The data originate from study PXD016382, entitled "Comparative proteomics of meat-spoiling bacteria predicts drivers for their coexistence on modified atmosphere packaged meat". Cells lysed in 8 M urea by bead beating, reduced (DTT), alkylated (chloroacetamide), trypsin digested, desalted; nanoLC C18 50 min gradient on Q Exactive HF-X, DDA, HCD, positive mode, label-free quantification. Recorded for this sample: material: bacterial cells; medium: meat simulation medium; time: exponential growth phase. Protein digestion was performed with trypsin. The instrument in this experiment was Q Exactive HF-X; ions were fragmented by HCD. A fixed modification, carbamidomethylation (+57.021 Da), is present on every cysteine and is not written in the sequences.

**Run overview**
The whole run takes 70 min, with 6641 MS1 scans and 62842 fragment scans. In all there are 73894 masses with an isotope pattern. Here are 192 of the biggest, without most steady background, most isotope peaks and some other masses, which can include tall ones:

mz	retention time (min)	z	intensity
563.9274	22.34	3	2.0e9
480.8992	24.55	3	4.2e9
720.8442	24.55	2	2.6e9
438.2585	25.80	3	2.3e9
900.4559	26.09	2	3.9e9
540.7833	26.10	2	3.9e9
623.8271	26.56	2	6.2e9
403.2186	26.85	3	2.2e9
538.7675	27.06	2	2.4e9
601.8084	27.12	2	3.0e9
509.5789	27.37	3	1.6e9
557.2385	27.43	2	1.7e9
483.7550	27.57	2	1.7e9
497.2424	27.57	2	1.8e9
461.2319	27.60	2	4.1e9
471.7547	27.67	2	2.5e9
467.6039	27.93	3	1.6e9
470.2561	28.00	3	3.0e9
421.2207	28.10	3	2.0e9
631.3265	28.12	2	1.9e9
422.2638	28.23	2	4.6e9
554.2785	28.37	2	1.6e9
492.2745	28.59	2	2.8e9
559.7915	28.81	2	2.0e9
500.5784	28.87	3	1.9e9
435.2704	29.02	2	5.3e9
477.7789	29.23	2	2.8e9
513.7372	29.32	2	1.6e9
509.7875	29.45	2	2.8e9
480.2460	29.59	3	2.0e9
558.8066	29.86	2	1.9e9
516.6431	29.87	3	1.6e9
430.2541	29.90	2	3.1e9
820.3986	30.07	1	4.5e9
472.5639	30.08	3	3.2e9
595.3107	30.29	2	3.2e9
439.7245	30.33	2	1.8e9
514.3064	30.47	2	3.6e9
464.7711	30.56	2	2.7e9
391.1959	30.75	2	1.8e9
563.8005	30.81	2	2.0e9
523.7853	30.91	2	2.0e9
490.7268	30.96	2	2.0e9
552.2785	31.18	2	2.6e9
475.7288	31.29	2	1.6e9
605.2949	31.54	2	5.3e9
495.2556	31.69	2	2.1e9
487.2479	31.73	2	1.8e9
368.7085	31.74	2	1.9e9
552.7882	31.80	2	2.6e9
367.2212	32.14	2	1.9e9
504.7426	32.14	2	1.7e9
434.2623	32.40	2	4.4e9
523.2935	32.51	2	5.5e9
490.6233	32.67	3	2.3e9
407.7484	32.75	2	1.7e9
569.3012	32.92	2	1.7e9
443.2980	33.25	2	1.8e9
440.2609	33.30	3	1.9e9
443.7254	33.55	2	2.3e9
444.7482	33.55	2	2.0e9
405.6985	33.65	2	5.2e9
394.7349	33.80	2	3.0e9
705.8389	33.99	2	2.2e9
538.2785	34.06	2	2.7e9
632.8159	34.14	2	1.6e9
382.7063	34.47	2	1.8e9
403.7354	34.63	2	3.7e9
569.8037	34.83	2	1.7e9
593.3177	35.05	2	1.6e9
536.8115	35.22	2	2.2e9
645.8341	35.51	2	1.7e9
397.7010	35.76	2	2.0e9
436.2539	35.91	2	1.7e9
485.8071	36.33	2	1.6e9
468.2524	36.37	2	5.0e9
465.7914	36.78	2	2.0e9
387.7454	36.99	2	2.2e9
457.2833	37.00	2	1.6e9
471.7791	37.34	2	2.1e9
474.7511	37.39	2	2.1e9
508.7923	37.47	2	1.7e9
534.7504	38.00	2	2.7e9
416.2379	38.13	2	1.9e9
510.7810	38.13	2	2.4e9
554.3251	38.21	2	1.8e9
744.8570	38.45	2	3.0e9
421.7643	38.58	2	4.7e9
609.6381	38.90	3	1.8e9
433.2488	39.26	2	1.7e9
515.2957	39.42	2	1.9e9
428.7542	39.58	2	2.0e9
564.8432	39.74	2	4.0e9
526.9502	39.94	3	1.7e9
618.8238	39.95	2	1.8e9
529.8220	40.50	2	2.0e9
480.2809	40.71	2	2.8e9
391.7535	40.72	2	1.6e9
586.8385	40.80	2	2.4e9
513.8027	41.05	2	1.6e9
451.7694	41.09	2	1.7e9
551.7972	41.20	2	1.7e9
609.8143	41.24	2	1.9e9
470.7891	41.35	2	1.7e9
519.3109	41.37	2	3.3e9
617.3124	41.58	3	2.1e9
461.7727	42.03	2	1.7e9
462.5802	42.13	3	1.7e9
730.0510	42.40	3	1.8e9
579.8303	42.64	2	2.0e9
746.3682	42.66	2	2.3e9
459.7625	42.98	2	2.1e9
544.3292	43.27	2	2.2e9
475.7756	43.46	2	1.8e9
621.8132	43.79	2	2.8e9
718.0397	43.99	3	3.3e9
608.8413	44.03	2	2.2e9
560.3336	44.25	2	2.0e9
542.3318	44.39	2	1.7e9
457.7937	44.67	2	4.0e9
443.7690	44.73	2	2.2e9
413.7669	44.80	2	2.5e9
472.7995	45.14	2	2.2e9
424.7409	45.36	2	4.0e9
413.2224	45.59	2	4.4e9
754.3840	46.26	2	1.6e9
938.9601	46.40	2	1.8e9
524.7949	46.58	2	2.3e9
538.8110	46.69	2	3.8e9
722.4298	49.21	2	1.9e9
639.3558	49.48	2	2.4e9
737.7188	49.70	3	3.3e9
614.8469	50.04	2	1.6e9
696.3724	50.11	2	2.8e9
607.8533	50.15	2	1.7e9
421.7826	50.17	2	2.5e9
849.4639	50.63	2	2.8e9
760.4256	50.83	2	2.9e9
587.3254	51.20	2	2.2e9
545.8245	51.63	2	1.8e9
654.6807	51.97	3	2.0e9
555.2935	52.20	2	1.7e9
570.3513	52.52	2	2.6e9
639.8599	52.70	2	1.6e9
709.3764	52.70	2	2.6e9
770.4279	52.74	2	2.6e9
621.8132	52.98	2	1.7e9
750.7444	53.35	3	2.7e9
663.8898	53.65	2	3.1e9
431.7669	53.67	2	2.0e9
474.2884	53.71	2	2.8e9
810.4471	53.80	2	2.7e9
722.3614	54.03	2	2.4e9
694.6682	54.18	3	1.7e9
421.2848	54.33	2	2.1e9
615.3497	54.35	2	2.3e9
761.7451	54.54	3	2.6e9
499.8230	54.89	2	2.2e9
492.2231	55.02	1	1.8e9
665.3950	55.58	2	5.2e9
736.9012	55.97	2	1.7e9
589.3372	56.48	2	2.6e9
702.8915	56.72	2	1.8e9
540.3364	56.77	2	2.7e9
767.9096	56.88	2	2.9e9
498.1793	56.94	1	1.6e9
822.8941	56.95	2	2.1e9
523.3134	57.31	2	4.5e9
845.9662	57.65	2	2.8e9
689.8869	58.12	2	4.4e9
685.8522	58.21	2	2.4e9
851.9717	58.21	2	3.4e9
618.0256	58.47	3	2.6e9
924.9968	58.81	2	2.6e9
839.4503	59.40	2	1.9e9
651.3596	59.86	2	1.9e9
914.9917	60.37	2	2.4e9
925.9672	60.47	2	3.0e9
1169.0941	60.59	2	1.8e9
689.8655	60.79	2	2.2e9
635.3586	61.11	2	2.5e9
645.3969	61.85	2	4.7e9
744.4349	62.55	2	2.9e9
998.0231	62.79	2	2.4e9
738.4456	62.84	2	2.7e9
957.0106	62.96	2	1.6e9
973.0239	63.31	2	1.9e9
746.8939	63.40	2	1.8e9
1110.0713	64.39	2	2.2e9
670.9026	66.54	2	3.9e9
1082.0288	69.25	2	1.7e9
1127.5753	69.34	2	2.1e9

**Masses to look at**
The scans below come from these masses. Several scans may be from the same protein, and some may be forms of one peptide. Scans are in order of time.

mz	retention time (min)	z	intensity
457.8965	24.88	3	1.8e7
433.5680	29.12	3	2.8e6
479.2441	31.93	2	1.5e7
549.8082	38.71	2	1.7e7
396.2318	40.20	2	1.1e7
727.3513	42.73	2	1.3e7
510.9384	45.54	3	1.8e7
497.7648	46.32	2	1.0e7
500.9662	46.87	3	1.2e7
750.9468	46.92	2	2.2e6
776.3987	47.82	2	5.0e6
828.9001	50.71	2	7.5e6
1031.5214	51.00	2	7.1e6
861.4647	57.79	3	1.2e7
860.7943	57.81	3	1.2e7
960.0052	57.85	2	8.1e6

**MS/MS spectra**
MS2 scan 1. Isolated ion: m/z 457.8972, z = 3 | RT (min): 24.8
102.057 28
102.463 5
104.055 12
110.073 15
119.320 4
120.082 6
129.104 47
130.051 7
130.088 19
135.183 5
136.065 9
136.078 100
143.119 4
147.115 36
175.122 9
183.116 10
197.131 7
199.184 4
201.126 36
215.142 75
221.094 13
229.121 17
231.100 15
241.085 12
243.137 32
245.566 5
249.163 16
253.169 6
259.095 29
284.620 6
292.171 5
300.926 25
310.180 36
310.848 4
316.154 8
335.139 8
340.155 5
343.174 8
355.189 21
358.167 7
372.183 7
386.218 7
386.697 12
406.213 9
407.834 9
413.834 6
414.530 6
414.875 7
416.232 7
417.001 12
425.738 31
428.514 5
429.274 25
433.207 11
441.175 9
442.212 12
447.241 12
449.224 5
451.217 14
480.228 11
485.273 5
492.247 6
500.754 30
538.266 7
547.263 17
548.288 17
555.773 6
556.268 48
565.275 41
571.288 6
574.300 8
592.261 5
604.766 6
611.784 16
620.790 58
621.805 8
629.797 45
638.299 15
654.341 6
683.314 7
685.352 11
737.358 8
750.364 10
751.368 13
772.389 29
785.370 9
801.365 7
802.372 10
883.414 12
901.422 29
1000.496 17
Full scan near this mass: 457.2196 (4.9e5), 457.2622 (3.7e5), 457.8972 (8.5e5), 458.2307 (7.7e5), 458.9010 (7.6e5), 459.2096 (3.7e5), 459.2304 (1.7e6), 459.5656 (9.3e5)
Possible peptides:
1) IEEVESHTHYK, probability 99%
Peak annotations: immonium E at 102.057 | immonium H at 110.073 | y_1-H2O at 129.104 | y_1-NH3 at 130.088 | immonium Y at 136.078 | y_1 at 147.115 | internal-EV-CO at 201.126 | a_2 at 215.142 | internal-EV at 229.121 | internal-EE-CO at 231.100 | internal-EE-H2O at 241.085 | b_2 at 243.137 | internal-EE at 259.095 | y_2-H2O at 292.171 | y_2 at 310.180 | internal-VES at 316.154 | internal-EEV-H2O at 340.155 | y_5^2 at 343.174 | internal-EEV at 358.167 | b_3 at 372.183 | y_6^2 at 386.697 | y_7-H2O^2 at 442.212 | y_3 at 447.241 | y_7^2 at 451.217 | y_8^2 at 500.754 | y_4 at 548.288 | y_9-H2O^2 at 556.268 | y_9^2 at 565.275 | y_10-H2O^2 at 620.790 | y_10^2 at 629.797 | y_5 at 685.352 | y_6 at 772.389 | y_7-H2O at 883.414 | y_7 at 901.422 | y_8 at 1000.496

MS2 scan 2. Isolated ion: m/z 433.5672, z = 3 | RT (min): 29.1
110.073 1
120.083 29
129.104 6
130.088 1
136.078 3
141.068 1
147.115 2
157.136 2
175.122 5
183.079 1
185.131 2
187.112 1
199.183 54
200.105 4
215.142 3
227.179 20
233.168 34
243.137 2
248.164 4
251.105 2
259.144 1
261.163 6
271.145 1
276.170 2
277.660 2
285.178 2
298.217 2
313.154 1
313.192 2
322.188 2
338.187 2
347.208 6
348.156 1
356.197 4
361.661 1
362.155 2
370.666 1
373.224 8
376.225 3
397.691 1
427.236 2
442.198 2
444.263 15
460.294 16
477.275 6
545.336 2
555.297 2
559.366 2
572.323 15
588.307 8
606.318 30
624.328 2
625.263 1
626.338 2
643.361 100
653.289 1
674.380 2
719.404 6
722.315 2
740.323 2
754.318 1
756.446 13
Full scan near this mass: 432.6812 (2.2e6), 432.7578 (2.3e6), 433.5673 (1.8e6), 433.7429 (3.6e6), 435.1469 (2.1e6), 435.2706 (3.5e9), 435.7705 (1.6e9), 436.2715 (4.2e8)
Possible peptides:
1) IAHGCNSVLATR, probability 90%
Peak annotations: immonium H at 110.073 | a_2 at 157.136 | y_1 at 175.122 | b_2 at 185.131 | y_2-NH3 at 259.144 | y_2 at 276.170 | b_3 at 322.188 | y_3 at 347.208 | b_7-H2O^2 at 361.661 | b_7-NH3^2 at 362.155 | b_7^2 at 370.666 | y_4 at 460.294 | y_5 at 559.366 | b_6 at 653.289 | b_7-H2O at 722.315 | b_7 at 740.323

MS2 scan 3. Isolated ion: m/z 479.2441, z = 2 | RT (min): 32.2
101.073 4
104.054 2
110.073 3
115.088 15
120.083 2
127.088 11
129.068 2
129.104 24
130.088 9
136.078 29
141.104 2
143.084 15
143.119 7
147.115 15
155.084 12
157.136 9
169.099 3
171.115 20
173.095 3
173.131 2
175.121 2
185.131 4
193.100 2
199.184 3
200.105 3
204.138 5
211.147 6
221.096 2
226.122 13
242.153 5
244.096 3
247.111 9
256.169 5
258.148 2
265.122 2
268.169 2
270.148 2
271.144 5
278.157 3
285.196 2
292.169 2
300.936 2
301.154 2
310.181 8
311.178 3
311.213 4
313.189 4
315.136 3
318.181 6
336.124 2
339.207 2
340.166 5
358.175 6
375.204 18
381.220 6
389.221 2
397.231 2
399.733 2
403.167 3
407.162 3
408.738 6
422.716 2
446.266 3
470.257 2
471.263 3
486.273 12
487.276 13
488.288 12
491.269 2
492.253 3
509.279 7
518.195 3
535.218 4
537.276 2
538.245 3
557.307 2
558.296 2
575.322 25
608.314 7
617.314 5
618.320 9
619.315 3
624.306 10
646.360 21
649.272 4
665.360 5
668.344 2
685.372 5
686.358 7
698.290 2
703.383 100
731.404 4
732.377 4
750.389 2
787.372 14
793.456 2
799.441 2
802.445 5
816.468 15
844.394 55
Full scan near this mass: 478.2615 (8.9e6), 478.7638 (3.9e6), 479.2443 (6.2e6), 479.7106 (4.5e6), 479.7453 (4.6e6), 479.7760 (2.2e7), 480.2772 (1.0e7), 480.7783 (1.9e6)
Possible peptides:
1) IGYDQAYK, probability 99%
Peak annotations: immonium Q at 101.073 | y_1-H2O at 129.104 | y_1-NH3 at 130.088 | immonium Y at 136.078 | a_2 at 143.119 | y_1 at 147.115 | b_2 at 171.115 | y_2-H2O at 292.169 | y_2 at 310.181 | internal-DQA at 315.136 | internal-GYD at 336.124 | y_3 at 381.220 | internal-YDQ at 407.162 | y_4-H2O at 491.269 | y_4-NH3 at 492.253 | y_4 at 509.279 | y_5 at 624.306 | y_6 at 787.372 | y_7 at 844.394
Probable second peptide in the scan: GPAIMPGGQK (2+), giving b_2 at 155.084 | b_3 at 226.122 | b_4 at 339.207 | y_4 at 389.221 | y_5 at 486.273 | y_6 at 617.314

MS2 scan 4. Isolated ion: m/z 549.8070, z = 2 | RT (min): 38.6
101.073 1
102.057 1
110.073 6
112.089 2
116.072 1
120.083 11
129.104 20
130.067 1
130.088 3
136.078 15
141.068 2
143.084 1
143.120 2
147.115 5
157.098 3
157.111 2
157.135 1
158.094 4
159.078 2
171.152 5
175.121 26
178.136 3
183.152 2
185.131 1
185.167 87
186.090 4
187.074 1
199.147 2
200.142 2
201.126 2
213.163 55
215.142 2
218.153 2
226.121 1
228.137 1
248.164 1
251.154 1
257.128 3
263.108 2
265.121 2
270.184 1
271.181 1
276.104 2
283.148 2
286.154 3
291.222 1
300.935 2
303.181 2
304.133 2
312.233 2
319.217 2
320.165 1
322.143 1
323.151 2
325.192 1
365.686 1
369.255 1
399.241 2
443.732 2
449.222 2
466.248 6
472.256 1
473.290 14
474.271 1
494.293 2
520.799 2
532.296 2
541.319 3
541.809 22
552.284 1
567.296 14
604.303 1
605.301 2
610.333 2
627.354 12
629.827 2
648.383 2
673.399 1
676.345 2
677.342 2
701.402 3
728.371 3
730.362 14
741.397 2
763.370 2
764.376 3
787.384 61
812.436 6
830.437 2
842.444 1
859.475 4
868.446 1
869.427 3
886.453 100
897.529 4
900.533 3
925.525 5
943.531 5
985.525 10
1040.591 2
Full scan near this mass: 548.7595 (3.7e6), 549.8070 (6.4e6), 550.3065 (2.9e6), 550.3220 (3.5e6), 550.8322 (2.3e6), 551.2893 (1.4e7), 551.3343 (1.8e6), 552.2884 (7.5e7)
Possible peptides:
1) IVVGYTYQR, probability 99%
Peak annotations: immonium Q at 101.073 | immonium R-NH3 at 112.089 | internal-VG-CO at 129.104 | immonium Y at 136.078 | internal-VG at 157.098 | y_1-H2O at 157.111 | y_1-NH3 at 158.094 | internal-VV-CO at 171.152 | y_1 at 175.121 | a_2 at 185.167 | internal-VV at 199.147 | b_2 at 213.163 | internal-YT at 265.121 | y_2-NH3 at 286.154 | y_2 at 303.181 | internal-GYT-H2O at 304.133 | b_3 at 312.233 | internal-VGY at 320.165 | internal-GYT at 322.143 | y_5^2 at 365.686 | b_4 at 369.255 | y_7^2 at 443.732 | y_3-NH3 at 449.222 | y_3 at 466.248 | y_4 at 567.296 | y_5 at 730.362 | y_6 at 787.384 | y_7-H2O at 868.446 | y_7-NH3 at 869.427 | y_7 at 886.453 | y_8 at 985.525
Probable second peptide in the scan: RLELDNAIR (2+), giving b_3 at 399.241 | y_4 at 473.290 | b_5 at 627.354 | y_6 at 701.402 | b_6 at 741.397 | b_7 at 812.436 | b_8 at 925.525 | y_8 at 943.531

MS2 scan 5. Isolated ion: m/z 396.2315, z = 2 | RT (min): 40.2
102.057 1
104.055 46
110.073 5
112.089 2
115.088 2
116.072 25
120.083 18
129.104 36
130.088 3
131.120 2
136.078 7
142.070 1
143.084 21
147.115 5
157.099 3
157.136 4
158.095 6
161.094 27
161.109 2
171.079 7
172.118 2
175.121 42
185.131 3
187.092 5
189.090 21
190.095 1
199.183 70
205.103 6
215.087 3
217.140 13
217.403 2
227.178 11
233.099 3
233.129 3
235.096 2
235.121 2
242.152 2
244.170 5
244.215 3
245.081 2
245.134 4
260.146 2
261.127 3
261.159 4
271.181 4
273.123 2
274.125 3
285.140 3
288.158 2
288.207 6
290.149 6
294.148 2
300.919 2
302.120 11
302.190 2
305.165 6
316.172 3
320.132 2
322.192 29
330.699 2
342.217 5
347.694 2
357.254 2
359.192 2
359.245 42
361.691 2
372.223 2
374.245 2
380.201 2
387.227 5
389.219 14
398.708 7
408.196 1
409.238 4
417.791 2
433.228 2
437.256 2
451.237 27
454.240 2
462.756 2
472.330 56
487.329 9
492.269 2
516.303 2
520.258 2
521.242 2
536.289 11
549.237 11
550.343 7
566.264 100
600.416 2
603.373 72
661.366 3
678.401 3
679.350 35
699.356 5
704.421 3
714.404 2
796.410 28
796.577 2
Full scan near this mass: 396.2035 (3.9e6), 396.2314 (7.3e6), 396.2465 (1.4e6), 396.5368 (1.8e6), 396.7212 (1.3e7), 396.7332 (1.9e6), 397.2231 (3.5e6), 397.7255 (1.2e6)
Possible peptides:
1) STMIALR, probability 99%
Peak annotations: immonium M at 104.055 | immonium R-NH3 at 112.089 | y_1-NH3 at 158.095 | a_2 at 161.094 | b_2-H2O at 171.079 | y_1 at 175.121 | b_2 at 189.090 | b_2+i at 190.095 | y_2-NH3 at 271.181 | y_2 at 288.207 | b_3-H2O at 302.120 | y_5^2 at 302.190 | internal-MIA at 316.172 | b_3 at 320.132 | y_3-NH3 at 342.217 | y_3 at 359.245 | precursor-H2O^2 at 387.227 | y_4 at 472.330 | y_5 at 603.373 | y_6 at 704.421
Probable second peptide in the scan: MMKPYFVDR (3+), giving y_2 at 290.149 | y_3 at 389.219 | y_4 at 536.289 | y_5 at 699.356 | y_6 at 796.410

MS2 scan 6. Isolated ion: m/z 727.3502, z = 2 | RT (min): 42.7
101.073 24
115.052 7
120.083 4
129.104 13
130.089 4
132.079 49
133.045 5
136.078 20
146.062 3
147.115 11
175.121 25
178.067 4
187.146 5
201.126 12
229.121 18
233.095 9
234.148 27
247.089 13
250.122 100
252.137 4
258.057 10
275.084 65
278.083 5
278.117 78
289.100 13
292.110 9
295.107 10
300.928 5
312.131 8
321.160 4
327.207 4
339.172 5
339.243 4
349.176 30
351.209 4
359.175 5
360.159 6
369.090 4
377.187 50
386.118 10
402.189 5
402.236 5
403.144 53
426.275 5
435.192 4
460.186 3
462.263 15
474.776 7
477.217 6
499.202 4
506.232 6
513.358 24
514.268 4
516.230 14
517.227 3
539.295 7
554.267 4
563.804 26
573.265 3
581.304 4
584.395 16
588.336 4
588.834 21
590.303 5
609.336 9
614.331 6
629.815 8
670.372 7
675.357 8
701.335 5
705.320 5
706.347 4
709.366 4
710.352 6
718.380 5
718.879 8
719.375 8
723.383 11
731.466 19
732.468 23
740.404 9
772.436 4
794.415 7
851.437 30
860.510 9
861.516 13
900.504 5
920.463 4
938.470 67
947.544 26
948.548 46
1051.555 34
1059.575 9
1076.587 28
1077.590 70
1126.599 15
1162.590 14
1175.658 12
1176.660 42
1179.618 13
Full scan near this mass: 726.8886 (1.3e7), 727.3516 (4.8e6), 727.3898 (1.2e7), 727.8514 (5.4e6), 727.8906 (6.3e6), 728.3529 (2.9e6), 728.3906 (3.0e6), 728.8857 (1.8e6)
Possible peptides:
1) NCQLSGANFIDSK, probability 99%
Peak annotations: immonium Q at 101.073 | immonium F at 120.083 | y_1-H2O at 129.104 | y_1-NH3 at 130.089 | immonium C(cam) at 133.045 | y_1 at 147.115 | y_2 at 234.148 | a_2 at 247.089 | b_2-NH3 at 258.057 | b_2 at 275.084 | y_3 at 349.176 | b_3-NH3 at 386.118 | b_3 at 403.144 | y_4 at 462.263 | b_4-NH3 at 499.202 | b_4 at 516.230 | y_11-H2O^2 at 581.304 | y_5 at 609.336 | y_6-NH3 at 706.347 | y_6 at 723.383 | y_7 at 794.415 | y_8 at 851.437 | y_9-H2O at 920.463 | y_9 at 938.470 | y_10 at 1051.555 | y_11-NH3 at 1162.590 | y_11 at 1179.618
Probable second peptide in the scan: NYVESEFAPLKR (2+), giving y_1 at 175.121 | b_2 at 278.117 | b_3 at 377.187 | b_4 at 506.232 | y_4 at 513.358 | y_5 at 584.395 | y_6 at 731.466 | y_7 at 860.510 | y_8 at 947.544 | y_9 at 1076.587 | y_10 at 1175.658

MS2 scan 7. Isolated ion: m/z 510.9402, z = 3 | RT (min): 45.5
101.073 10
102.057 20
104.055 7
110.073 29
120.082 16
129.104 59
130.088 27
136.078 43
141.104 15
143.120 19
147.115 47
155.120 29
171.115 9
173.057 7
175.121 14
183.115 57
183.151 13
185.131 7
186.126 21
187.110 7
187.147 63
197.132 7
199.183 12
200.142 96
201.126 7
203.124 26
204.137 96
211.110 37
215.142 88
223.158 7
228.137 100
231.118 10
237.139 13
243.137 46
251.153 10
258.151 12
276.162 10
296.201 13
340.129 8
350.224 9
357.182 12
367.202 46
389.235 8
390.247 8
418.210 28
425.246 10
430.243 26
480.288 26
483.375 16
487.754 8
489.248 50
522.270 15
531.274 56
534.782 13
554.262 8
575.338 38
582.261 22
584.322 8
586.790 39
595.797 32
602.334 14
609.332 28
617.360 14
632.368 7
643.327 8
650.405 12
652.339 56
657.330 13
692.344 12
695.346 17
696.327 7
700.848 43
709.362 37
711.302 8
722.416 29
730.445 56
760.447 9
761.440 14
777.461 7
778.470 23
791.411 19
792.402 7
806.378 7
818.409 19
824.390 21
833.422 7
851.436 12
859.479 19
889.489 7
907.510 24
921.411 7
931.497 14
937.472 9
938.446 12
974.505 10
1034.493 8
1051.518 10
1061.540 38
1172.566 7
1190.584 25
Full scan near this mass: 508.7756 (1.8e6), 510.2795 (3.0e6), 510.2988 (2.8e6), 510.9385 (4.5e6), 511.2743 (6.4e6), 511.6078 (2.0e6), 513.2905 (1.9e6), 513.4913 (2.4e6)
Possible peptides:
1) INLESDHLELYGK, probability 99%
Peak annotations: immonium E at 102.057 | immonium H at 110.073 | y_1-H2O at 129.104 | y_1-NH3 at 130.088 | immonium Y at 136.078 | y_1 at 147.115 | y_2-H2O at 186.126 | y_2-NH3 at 187.110 | a_2 at 200.142 | y_2 at 204.137 | b_2-NH3 at 211.110 | internal-LE-CO at 215.142 | internal-HL-CO at 223.158 | b_2 at 228.137 | internal-LE at 243.137 | internal-HL at 251.153 | internal-SDH at 340.129 | internal-NLE at 357.182 | y_3 at 367.202 | y_7^2 at 430.243 | y_4 at 480.288 | y_8^2 at 487.754 | y_9-H2O^2 at 522.270 | y_9^2 at 531.274 | y_10-H2O^2 at 586.790 | y_10^2 at 595.797 | y_5 at 609.332 | y_11-H2O^2 at 643.327 | y_11^2 at 652.339 | y_12-NH3^2 at 700.848 | y_12^2 at 709.362 | y_6 at 722.416 | y_7 at 859.479 | y_8 at 974.505 | b_9-NH3 at 1034.493 | b_9 at 1051.518 | y_9 at 1061.540 | y_10-H2O at 1172.566 | y_10 at 1190.584

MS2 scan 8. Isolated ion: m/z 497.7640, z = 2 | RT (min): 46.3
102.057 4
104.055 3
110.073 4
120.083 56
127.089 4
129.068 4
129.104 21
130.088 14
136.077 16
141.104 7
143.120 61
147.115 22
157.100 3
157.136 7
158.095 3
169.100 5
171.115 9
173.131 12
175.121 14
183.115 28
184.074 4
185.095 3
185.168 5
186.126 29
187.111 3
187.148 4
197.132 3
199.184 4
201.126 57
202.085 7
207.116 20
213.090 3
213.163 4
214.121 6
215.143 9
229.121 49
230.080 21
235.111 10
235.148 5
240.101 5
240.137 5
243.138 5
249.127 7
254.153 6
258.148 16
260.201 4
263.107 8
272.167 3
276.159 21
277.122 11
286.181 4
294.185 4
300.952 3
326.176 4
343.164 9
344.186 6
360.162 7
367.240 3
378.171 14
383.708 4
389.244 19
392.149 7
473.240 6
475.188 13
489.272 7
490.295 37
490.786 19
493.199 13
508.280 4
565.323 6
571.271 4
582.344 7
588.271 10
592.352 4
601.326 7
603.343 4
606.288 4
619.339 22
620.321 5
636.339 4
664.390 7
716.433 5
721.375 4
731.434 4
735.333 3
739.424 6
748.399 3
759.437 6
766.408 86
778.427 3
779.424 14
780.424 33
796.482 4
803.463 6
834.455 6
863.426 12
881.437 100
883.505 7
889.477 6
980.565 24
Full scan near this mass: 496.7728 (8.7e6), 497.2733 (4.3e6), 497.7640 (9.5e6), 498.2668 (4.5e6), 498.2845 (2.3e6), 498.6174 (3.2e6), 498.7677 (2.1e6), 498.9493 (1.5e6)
Possible peptides:
1) IDFETLEK, probability 99%
Peak annotations: immonium E at 102.057 | immonium F at 120.083 | y_1-H2O at 129.104 | y_1-NH3 at 130.088 | y_1 at 147.115 | internal-TL-CO at 187.148 | internal-TL-H2O at 197.132 | a_2 at 201.126 | internal-TL at 215.143 | b_2 at 229.121 | internal-DF-CO at 235.111 | internal-LE at 243.138 | internal-FE-CO at 249.127 | y_2-H2O at 258.148 | internal-DF at 263.107 | y_2 at 276.159 | internal-FE at 277.122 | internal-ETL-H2O at 326.176 | internal-ETL at 344.186 | internal-FET-H2O at 360.162 | internal-FET at 378.171 | y_6^2 at 383.708 | y_3 at 389.244 | internal-DFE at 392.149 | y_4 at 490.295 | internal-DFET at 493.199 | b_5-H2O at 588.271 | y_5-H2O at 601.326 | b_5 at 606.288 | y_5 at 619.339 | y_6-H2O at 748.399 | y_6 at 766.408 | y_7-H2O at 863.426 | y_7 at 881.437

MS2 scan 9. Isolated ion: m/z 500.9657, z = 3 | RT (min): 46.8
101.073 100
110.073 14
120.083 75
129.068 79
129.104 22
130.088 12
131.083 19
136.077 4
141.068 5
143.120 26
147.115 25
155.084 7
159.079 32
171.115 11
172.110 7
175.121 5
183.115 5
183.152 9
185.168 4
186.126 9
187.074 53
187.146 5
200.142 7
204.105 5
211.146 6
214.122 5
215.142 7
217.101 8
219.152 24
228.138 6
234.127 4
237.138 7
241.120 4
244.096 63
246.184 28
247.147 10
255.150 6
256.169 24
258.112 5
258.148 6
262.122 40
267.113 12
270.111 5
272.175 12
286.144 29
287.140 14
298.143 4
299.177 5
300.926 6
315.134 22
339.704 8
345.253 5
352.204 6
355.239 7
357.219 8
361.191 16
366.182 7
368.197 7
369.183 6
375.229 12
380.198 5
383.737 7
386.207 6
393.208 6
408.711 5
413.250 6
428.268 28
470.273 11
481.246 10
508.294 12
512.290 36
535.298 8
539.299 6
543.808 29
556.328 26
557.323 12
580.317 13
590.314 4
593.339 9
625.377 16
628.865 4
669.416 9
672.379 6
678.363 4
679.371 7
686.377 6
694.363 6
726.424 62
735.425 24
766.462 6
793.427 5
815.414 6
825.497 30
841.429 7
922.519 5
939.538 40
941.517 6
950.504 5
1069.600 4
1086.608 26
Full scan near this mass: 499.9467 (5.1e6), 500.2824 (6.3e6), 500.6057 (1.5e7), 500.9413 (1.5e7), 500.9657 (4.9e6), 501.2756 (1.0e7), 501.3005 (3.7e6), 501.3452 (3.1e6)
Possible peptides:
1) HVTIGLGGPLQGVPR, probability 90%
Peak annotations: immonium Q at 101.073 | immonium H at 110.073 | y_1 at 175.121 | y_3^2 at 186.126 | b_2 at 237.138 | y_2-NH3 at 255.150 | y_2 at 272.175 | b_7^2 at 339.704 | y_7-NH3^2 at 375.229 | y_7^2 at 383.737 | y_4 at 428.268 | b_5 at 508.294 | y_5-NH3 at 539.299 | y_5 at 556.328 | y_6 at 669.416 | b_8 at 735.425 | y_7 at 766.462
Probable second peptide in the scan: GADAVFNVTIHEVK (3+), giving b_2 at 129.068 | y_1 at 147.115 | b_3 at 244.096 | y_2 at 246.184 | b_4 at 315.134 | y_4 at 512.290 | y_5 at 625.377 | y_6 at 726.424 | y_7 at 825.497 | y_8 at 939.538 | y_9 at 1086.608

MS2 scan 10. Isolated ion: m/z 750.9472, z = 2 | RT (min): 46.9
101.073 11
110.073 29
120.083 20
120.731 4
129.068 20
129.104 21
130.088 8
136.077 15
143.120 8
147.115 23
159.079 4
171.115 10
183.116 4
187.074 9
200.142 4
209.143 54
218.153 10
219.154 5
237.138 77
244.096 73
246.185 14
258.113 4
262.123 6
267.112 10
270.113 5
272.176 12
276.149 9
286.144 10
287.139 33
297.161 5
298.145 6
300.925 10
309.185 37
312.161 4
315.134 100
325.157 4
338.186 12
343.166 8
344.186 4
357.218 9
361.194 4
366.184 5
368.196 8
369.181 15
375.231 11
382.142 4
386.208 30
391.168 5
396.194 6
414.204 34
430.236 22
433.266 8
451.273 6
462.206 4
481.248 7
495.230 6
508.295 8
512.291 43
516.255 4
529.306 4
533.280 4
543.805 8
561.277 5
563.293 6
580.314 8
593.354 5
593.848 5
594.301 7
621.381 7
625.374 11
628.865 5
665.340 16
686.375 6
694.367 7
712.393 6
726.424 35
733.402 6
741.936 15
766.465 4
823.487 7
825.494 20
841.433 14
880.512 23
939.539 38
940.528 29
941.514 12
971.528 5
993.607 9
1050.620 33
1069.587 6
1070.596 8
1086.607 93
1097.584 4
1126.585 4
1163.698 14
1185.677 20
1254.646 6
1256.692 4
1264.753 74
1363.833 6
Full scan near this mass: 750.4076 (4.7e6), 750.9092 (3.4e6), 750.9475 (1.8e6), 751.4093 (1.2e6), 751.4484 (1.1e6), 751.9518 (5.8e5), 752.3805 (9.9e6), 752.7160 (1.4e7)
Same neutral mass as scan 9, at another charge and at about the same time. Shared peaks include scan 9's b_2, b_5, y_2 and y_7.
Possible peptides:
1) HVTIGLGGPLQGVPR, probability 99%
Peak annotations: immonium Q at 101.073 | immonium H at 110.073 | a_2 at 209.143 | b_2 at 237.138 | y_2 at 272.176 | b_3 at 338.186 | b_4-H2O at 433.266 | b_4 at 451.273 | b_5 at 508.295 | b_6 at 621.381 | precursor-H2O^2 at 741.936 | y_7 at 766.465 | y_8 at 823.487 | y_9 at 880.512 | y_10 at 993.607 | y_11 at 1050.620 | y_12 at 1163.698 | y_13 at 1264.753 | y_14 at 1363.833
Probable second peptide in the scan: GADAVFNVTIHEVK (2+), giving b_2 at 129.068 | y_1 at 147.115 | b_3 at 244.096 | y_2 at 246.185 | b_4 at 315.134 | y_3 at 375.231 | b_5 at 414.204 | y_4 at 512.291 | b_6 at 561.277 | y_5 at 625.374 | y_6 at 726.424 | y_7 at 825.494 | y_8 at 939.539 | y_9 at 1086.607 | y_10 at 1185.677

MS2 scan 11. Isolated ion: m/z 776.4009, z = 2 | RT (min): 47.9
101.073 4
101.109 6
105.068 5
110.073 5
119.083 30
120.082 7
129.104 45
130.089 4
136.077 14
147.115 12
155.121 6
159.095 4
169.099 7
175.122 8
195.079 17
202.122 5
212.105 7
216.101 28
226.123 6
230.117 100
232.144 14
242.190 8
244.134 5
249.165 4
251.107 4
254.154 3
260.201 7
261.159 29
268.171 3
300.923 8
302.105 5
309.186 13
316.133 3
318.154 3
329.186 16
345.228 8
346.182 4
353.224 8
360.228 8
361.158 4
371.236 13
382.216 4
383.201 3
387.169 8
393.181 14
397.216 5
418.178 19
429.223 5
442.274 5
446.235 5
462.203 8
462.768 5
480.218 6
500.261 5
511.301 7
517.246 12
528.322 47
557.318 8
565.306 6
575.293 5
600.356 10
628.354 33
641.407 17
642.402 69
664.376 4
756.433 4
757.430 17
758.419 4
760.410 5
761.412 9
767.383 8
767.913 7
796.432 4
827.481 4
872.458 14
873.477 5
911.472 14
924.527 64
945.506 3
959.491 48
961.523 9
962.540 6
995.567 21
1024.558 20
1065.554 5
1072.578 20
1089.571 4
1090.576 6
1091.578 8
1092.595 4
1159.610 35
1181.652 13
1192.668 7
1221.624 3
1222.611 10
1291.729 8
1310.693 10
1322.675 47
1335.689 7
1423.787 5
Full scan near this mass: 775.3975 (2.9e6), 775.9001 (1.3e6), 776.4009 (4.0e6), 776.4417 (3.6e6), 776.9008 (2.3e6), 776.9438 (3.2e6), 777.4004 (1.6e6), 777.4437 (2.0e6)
Possible peptides:
1) TQYSLSDDPSLLGR, probability 99%
Peak annotations: immonium Q at 101.073 | immonium Y at 136.077 | y_1 at 175.122 | a_2 at 202.122 | b_2-H2O at 212.105 | b_2 at 230.117 | y_2 at 232.144 | y_3 at 345.228 | internal-SLLG at 371.236 | b_3 at 393.181 | b_4-H2O at 462.203 | b_4 at 480.218 | y_5-NH3 at 528.322 | b_5-H2O at 575.293 | y_6 at 642.402 | y_7 at 757.430 | y_8 at 872.458 | y_9 at 959.491 | y_10 at 1072.578 | y_11 at 1159.610 | y_12 at 1322.675

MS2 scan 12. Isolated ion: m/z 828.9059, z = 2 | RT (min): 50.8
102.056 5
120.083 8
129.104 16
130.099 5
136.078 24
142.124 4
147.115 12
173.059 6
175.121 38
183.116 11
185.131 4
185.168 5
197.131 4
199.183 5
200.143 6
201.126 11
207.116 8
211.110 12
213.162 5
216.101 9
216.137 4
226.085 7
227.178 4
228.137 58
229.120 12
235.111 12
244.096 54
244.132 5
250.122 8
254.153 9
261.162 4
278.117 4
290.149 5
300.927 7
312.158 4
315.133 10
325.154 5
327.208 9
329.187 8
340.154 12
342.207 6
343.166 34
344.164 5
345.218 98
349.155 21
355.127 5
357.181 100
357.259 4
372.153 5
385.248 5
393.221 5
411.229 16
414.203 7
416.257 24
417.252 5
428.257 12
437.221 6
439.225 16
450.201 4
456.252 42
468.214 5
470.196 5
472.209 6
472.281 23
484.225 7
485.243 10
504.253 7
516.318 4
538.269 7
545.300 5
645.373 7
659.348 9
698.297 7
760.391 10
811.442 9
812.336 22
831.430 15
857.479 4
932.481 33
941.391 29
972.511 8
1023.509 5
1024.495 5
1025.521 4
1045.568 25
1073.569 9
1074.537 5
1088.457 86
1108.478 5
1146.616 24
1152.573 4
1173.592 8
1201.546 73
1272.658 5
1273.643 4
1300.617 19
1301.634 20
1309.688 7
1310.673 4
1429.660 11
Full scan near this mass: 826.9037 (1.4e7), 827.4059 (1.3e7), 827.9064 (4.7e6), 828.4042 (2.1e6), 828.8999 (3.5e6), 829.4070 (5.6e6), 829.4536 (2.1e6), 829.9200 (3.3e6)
Possible peptides:
1) INEVIFENCTFDR, probability 90%
Peak annotations: immonium E at 102.056 | immonium F at 120.083 | y_1 at 175.121 | a_2 at 200.143 | b_2-NH3 at 211.110 | b_2 at 228.137 | y_2 at 290.149 | internal-NEV-H2O at 325.154 | a_3 at 329.187 | b_3-NH3 at 340.154 | internal-EVI at 342.207 | internal-NEV at 343.166 | b_3 at 357.181 | a_4 at 428.257 | y_3 at 437.221 | b_4-NH3 at 439.225 | b_4 at 456.252 | internal-IFEN at 504.253 | y_4 at 538.269 | y_5 at 698.297 | y_7 at 941.391 | y_8 at 1088.457 | y_9 at 1201.546 | y_10 at 1300.617 | y_11 at 1429.660
Probable second peptide in the scan: YANYTLTADEVLER (2+), giving b_2 at 235.111 | b_3 at 349.155 | y_3 at 417.252 | y_4 at 516.318 | y_6 at 760.391 | y_7 at 831.430 | y_8 at 932.481 | y_9 at 1045.568 | y_10 at 1146.616 | y_11 at 1309.688

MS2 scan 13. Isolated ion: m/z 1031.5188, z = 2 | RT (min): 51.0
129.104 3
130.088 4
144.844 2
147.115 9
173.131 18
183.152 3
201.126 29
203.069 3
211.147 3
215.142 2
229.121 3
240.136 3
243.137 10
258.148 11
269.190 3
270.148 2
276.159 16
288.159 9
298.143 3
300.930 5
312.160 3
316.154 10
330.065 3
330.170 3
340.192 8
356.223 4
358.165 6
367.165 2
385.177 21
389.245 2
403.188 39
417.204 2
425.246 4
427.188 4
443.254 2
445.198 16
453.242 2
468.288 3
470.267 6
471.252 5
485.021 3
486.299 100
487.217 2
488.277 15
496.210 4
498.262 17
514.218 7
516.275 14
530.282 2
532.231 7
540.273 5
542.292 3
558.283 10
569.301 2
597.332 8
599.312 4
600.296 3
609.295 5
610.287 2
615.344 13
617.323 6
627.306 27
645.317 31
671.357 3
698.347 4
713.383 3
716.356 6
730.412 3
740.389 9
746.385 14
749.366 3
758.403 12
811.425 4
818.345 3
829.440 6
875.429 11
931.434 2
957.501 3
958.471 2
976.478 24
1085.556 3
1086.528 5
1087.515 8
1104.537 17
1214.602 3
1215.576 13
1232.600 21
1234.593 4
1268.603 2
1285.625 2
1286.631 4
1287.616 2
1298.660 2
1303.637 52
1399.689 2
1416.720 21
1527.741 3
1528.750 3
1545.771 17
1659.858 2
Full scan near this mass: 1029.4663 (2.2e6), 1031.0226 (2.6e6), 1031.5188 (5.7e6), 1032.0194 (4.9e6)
Possible peptides:
1) SLSDIEIAQQTEMEPIEK as its M+1 isotope, probability 99%
Peak annotations: y_1-H2O at 129.104 | y_1-NH3 at 130.088 | y_1 at 147.115 | a_2 at 173.131 | internal-PI-CO at 183.152 | b_2 at 201.126 | internal-SD at 203.069 | internal-PI at 211.147 | internal-IE-CO at 215.142 | internal-DI at 229.121 | internal-IE at 243.137 | y_2-H2O at 258.148 | b_3-H2O at 270.148 | y_2 at 276.159 | b_3 at 288.159 | internal-LSD-H2O at 298.143 | internal-LSD at 316.154 | internal-EPI at 340.192 | internal-IEI at 356.223 | internal-DIE at 358.165 | b_4-H2O at 385.177 | y_3 at 389.245 | b_4 at 403.188 | internal-SDIE at 445.198 | y_4-H2O at 468.288 | internal-DIEI at 471.252 | y_4 at 486.299 | a_5 at 488.277 | b_5-H2O at 498.262 | b_5 at 516.275 | y_5-H2O at 597.332 | y_5 at 615.344 | a_6 at 617.323 | b_6-H2O at 627.306 | b_6 at 645.317 | a_7 at 730.412 | b_7-H2O at 740.389 | y_6 at 746.385 | b_7 at 758.403 | b_8-H2O at 811.425 | b_8 at 829.440 | y_7 at 875.429 | b_9 at 957.501 | y_8-H2O at 958.471 | y_8 at 976.478 | b_10 at 1085.556 | y_9-H2O at 1086.528 | y_9-NH3 at 1087.515 | y_9 at 1104.537 | y_10-NH3 at 1215.576 | y_10 at 1232.600 | y_11-H2O at 1285.625 | y_11-H2O+i at 1286.631 | y_11 at 1303.637 | y_12-NH3 at 1399.689 | y_12 at 1416.720 | y_13-NH3 at 1528.750 | y_13 at 1545.771

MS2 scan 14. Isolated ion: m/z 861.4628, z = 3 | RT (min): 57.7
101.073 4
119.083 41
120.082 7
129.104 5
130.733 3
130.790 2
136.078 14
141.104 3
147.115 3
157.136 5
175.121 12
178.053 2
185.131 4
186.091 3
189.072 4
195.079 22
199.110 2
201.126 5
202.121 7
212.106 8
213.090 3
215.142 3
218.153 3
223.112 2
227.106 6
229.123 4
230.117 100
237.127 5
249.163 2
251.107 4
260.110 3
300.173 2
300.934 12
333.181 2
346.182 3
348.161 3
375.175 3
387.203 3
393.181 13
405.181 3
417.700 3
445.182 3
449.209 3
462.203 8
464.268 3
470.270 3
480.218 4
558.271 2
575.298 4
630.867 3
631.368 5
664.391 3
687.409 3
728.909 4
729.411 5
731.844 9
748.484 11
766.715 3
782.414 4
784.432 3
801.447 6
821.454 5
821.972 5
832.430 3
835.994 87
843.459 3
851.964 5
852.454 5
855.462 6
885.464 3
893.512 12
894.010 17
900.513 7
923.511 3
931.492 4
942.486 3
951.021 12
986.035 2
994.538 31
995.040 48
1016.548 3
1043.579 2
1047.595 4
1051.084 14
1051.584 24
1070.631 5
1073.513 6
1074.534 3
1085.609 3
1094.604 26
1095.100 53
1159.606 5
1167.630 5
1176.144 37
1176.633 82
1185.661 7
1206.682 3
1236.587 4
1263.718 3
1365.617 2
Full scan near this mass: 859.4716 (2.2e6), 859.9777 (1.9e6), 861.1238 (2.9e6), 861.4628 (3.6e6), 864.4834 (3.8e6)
Possible peptides:
1) TQYSLSDDPSLLGRPSDFIVTIR as its M+2 isotope, probability 99%
Peak annotations: immonium Q at 101.073 | immonium F at 120.082 | immonium Y at 136.078 | y_1 at 175.121 | a_2 at 202.121 | b_2-H2O at 212.106 | b_2-NH3 at 213.090 | b_2 at 230.117 | b_3-H2O at 375.175 | b_3 at 393.181 | b_4-H2O at 462.203 | b_4 at 480.218 | b_5-H2O at 575.298 | y_11^2 at 630.867 | y_11^2+i at 631.368 | y_12^2 at 687.409 | y_6 at 748.484 | y_15^2 at 835.994 | y_16^2 at 893.512 | y_16^2+i at 894.010 | y_17^2 at 951.021 | y_18-NH3^2 at 986.035 | y_18^2 at 994.538 | y_18^2+i at 995.040 | y_9 at 1047.595 | y_19^2 at 1051.084 | y_19^2+i at 1051.584 | y_20-H2O^2 at 1085.609 | y_20^2 at 1094.604 | y_20^2+i at 1095.100 | y_21-NH3^2 at 1167.630 | y_21^2 at 1176.144

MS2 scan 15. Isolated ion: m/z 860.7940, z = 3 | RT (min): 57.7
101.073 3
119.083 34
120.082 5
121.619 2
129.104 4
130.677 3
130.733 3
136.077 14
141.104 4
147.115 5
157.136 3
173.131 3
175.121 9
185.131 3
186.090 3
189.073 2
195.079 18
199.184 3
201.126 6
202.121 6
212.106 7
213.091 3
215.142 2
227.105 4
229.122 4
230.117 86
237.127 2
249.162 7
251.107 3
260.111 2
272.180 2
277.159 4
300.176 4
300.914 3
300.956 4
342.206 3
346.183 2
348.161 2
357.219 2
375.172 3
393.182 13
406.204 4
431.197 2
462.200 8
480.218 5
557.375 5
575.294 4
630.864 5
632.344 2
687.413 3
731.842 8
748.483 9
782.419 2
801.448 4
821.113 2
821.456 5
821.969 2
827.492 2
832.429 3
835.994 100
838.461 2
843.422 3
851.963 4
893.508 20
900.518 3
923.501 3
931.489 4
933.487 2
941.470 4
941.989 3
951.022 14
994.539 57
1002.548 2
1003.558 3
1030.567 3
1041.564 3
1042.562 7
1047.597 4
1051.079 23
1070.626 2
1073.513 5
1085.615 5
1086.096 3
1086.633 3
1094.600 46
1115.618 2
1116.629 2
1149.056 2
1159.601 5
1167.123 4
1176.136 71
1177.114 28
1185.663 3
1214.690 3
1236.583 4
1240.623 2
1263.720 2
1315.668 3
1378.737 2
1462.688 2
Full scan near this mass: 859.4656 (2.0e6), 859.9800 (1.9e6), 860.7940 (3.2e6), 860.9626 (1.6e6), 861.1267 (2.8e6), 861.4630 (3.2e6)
Relative to scan 11, this peptide measures about 1028.57 Da heavier. Recurring here: that scan's b_2, b_3, b_4 and y_1.
Possible peptides:
1) TQYSLSDDPSLLGRPSDFIVTIR, probability 99%
Peak annotations: immonium Q at 101.073 | immonium F at 120.082 | immonium Y at 136.077 | internal-SL-CO at 173.131 | y_1 at 175.121 | internal-SL at 201.126 | a_2 at 202.121 | b_2-H2O at 212.106 | b_2-NH3 at 213.091 | internal-TI at 215.142 | b_2 at 230.117 | internal-YS at 251.107 | b_3-H2O at 375.172 | b_3 at 393.182 | b_4-H2O at 462.200 | b_4 at 480.218 | b_5-H2O at 575.294 | y_11^2 at 630.864 | y_12^2 at 687.413 | y_6 at 748.483 | y_15^2 at 835.994 | y_16^2 at 893.508 | y_17^2 at 951.022 | y_18^2 at 994.539 | y_9-NH3 at 1030.567 | y_19-NH3^2 at 1042.562 | y_9 at 1047.597 | y_19^2 at 1051.079 | y_20^2 at 1094.600 | y_21-H2O^2 at 1167.123 | y_21^2 at 1176.136

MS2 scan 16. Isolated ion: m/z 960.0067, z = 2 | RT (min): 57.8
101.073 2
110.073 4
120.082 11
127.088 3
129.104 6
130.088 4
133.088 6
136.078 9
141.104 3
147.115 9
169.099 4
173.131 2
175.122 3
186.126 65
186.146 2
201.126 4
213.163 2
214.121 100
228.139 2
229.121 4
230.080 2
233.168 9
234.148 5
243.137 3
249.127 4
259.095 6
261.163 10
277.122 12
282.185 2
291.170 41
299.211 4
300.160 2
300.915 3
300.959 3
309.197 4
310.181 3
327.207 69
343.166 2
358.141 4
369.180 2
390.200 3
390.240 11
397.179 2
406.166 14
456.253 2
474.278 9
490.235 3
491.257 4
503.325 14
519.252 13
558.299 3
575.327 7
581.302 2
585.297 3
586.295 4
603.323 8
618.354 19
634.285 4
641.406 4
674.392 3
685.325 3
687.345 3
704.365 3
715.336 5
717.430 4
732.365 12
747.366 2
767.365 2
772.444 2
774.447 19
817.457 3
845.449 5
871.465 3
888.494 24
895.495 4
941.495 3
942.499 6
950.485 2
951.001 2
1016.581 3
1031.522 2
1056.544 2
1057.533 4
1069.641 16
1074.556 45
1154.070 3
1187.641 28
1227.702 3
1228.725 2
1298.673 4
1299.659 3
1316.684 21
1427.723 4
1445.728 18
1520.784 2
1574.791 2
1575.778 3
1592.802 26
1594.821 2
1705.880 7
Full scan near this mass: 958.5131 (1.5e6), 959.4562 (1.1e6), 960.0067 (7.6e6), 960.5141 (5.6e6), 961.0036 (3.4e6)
Possible peptides:
1) NVIFEEIDANGVDLVGSK, probability 99%
Peak annotations: immonium F at 120.082 | y_1-H2O at 129.104 | y_1-NH3 at 130.088 | y_1 at 147.115 | a_2 at 186.126 | internal-ID-CO at 201.126 | internal-VI at 213.163 | b_2 at 214.121 | internal-ID at 229.121 | internal-IF-CO at 233.168 | y_2 at 234.148 | internal-EI at 243.137 | internal-FE-CO at 249.127 | internal-EE at 259.095 | internal-IF at 261.163 | internal-FE at 277.122 | y_3 at 291.170 | a_3 at 299.211 | internal-IDA at 300.160 | b_3-H2O at 309.197 | b_3-NH3 at 310.181 | b_3 at 327.207 | internal-DANG at 358.141 | y_4 at 390.240 | internal-FEE at 406.166 | b_4 at 474.278 | y_5 at 503.325 | internal-IFEE at 519.252 | a_5 at 575.327 | b_5-NH3 at 586.295 | b_5 at 603.323 | y_6 at 618.354 | b_6-NH3 at 715.336 | y_7 at 717.430 | b_6 at 732.365 | y_8 at 774.447 | a_7 at 817.457 | b_7 at 845.449 | y_9-NH3 at 871.465 | y_9 at 888.494 | y_10-NH3 at 942.499 | precursor-H2O^2 at 951.001 | b_9 at 1031.522 | y_11-H2O at 1056.544 | y_11-NH3 at 1057.533 | y_11 at 1074.556 | y_12 at 1187.641 | y_13-H2O at 1298.673 | y_13-NH3 at 1299.659 | y_13 at 1316.684 | y_14-H2O at 1427.723 | y_14 at 1445.728 | y_15-H2O at 1574.791 | y_15-NH3 at 1575.778 | y_15 at 1592.802 | y_16 at 1705.880

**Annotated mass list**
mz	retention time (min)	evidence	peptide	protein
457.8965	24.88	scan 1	IEEVESHTHYK	Pentapeptide repeat-containing protein (A0AAW9K1Y5)
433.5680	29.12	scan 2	IAHGCNSVLATR	fhs
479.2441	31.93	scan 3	IGYDQAYK	Pentapeptide repeat-containing protein (A0AAW9K1Y5)
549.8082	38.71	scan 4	IVVGYTYQR	fhs
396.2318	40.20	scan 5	STMIALR	fhs
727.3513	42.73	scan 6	NCQLSGANFIDSK	Pentapeptide repeat-containing protein (A0AAW9K1Y5)
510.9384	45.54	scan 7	INLESDHLELYGK	fhs
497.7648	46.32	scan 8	IDFETLEK	fhs
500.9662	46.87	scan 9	HVTIGLGGPLQGVPR	fhs
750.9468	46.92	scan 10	HVTIGLGGPLQGVPR	fhs
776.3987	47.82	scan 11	TQYSLSDDPSLLGR	fhs
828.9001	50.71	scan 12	INEVIFENCTFDR	Pentapeptide repeat-containing protein (A0AAW9K1Y5)
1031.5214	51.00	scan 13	SLSDIEIAQQTEMEPIEK as its M+1 isotope	fhs
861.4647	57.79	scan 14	TQYSLSDDPSLLGRPSDFIVTIR as its M+2 isotope	fhs
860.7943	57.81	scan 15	TQYSLSDDPSLLGRPSDFIVTIR	fhs
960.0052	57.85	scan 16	NVIFEEIDANGVDLVGSK	Pentapeptide repeat-containing protein (A0AAW9K1Y5)

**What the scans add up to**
- Scans 1, 3, 6, 12 and 16: 5 peptides of Pentapeptide repeat-containing protein (RAK27_01560, A0AAW9K1Y5). These scans cover residues 21-31, 44-56, 91-103, 146-163 and 189-196 of its 207 residues.
- Scans 2, 4, 5, 7, 8, 9, 10, 11, 13, 14 and 15: 9 peptides of Formate--tetrahydrofolate ligase (fhs, A0AAW9K735). These scans cover residues 2-19, 24-36, 41-48, 89-95, 177-191, 223-231, 276-287 and 490-512 of its 557 residues.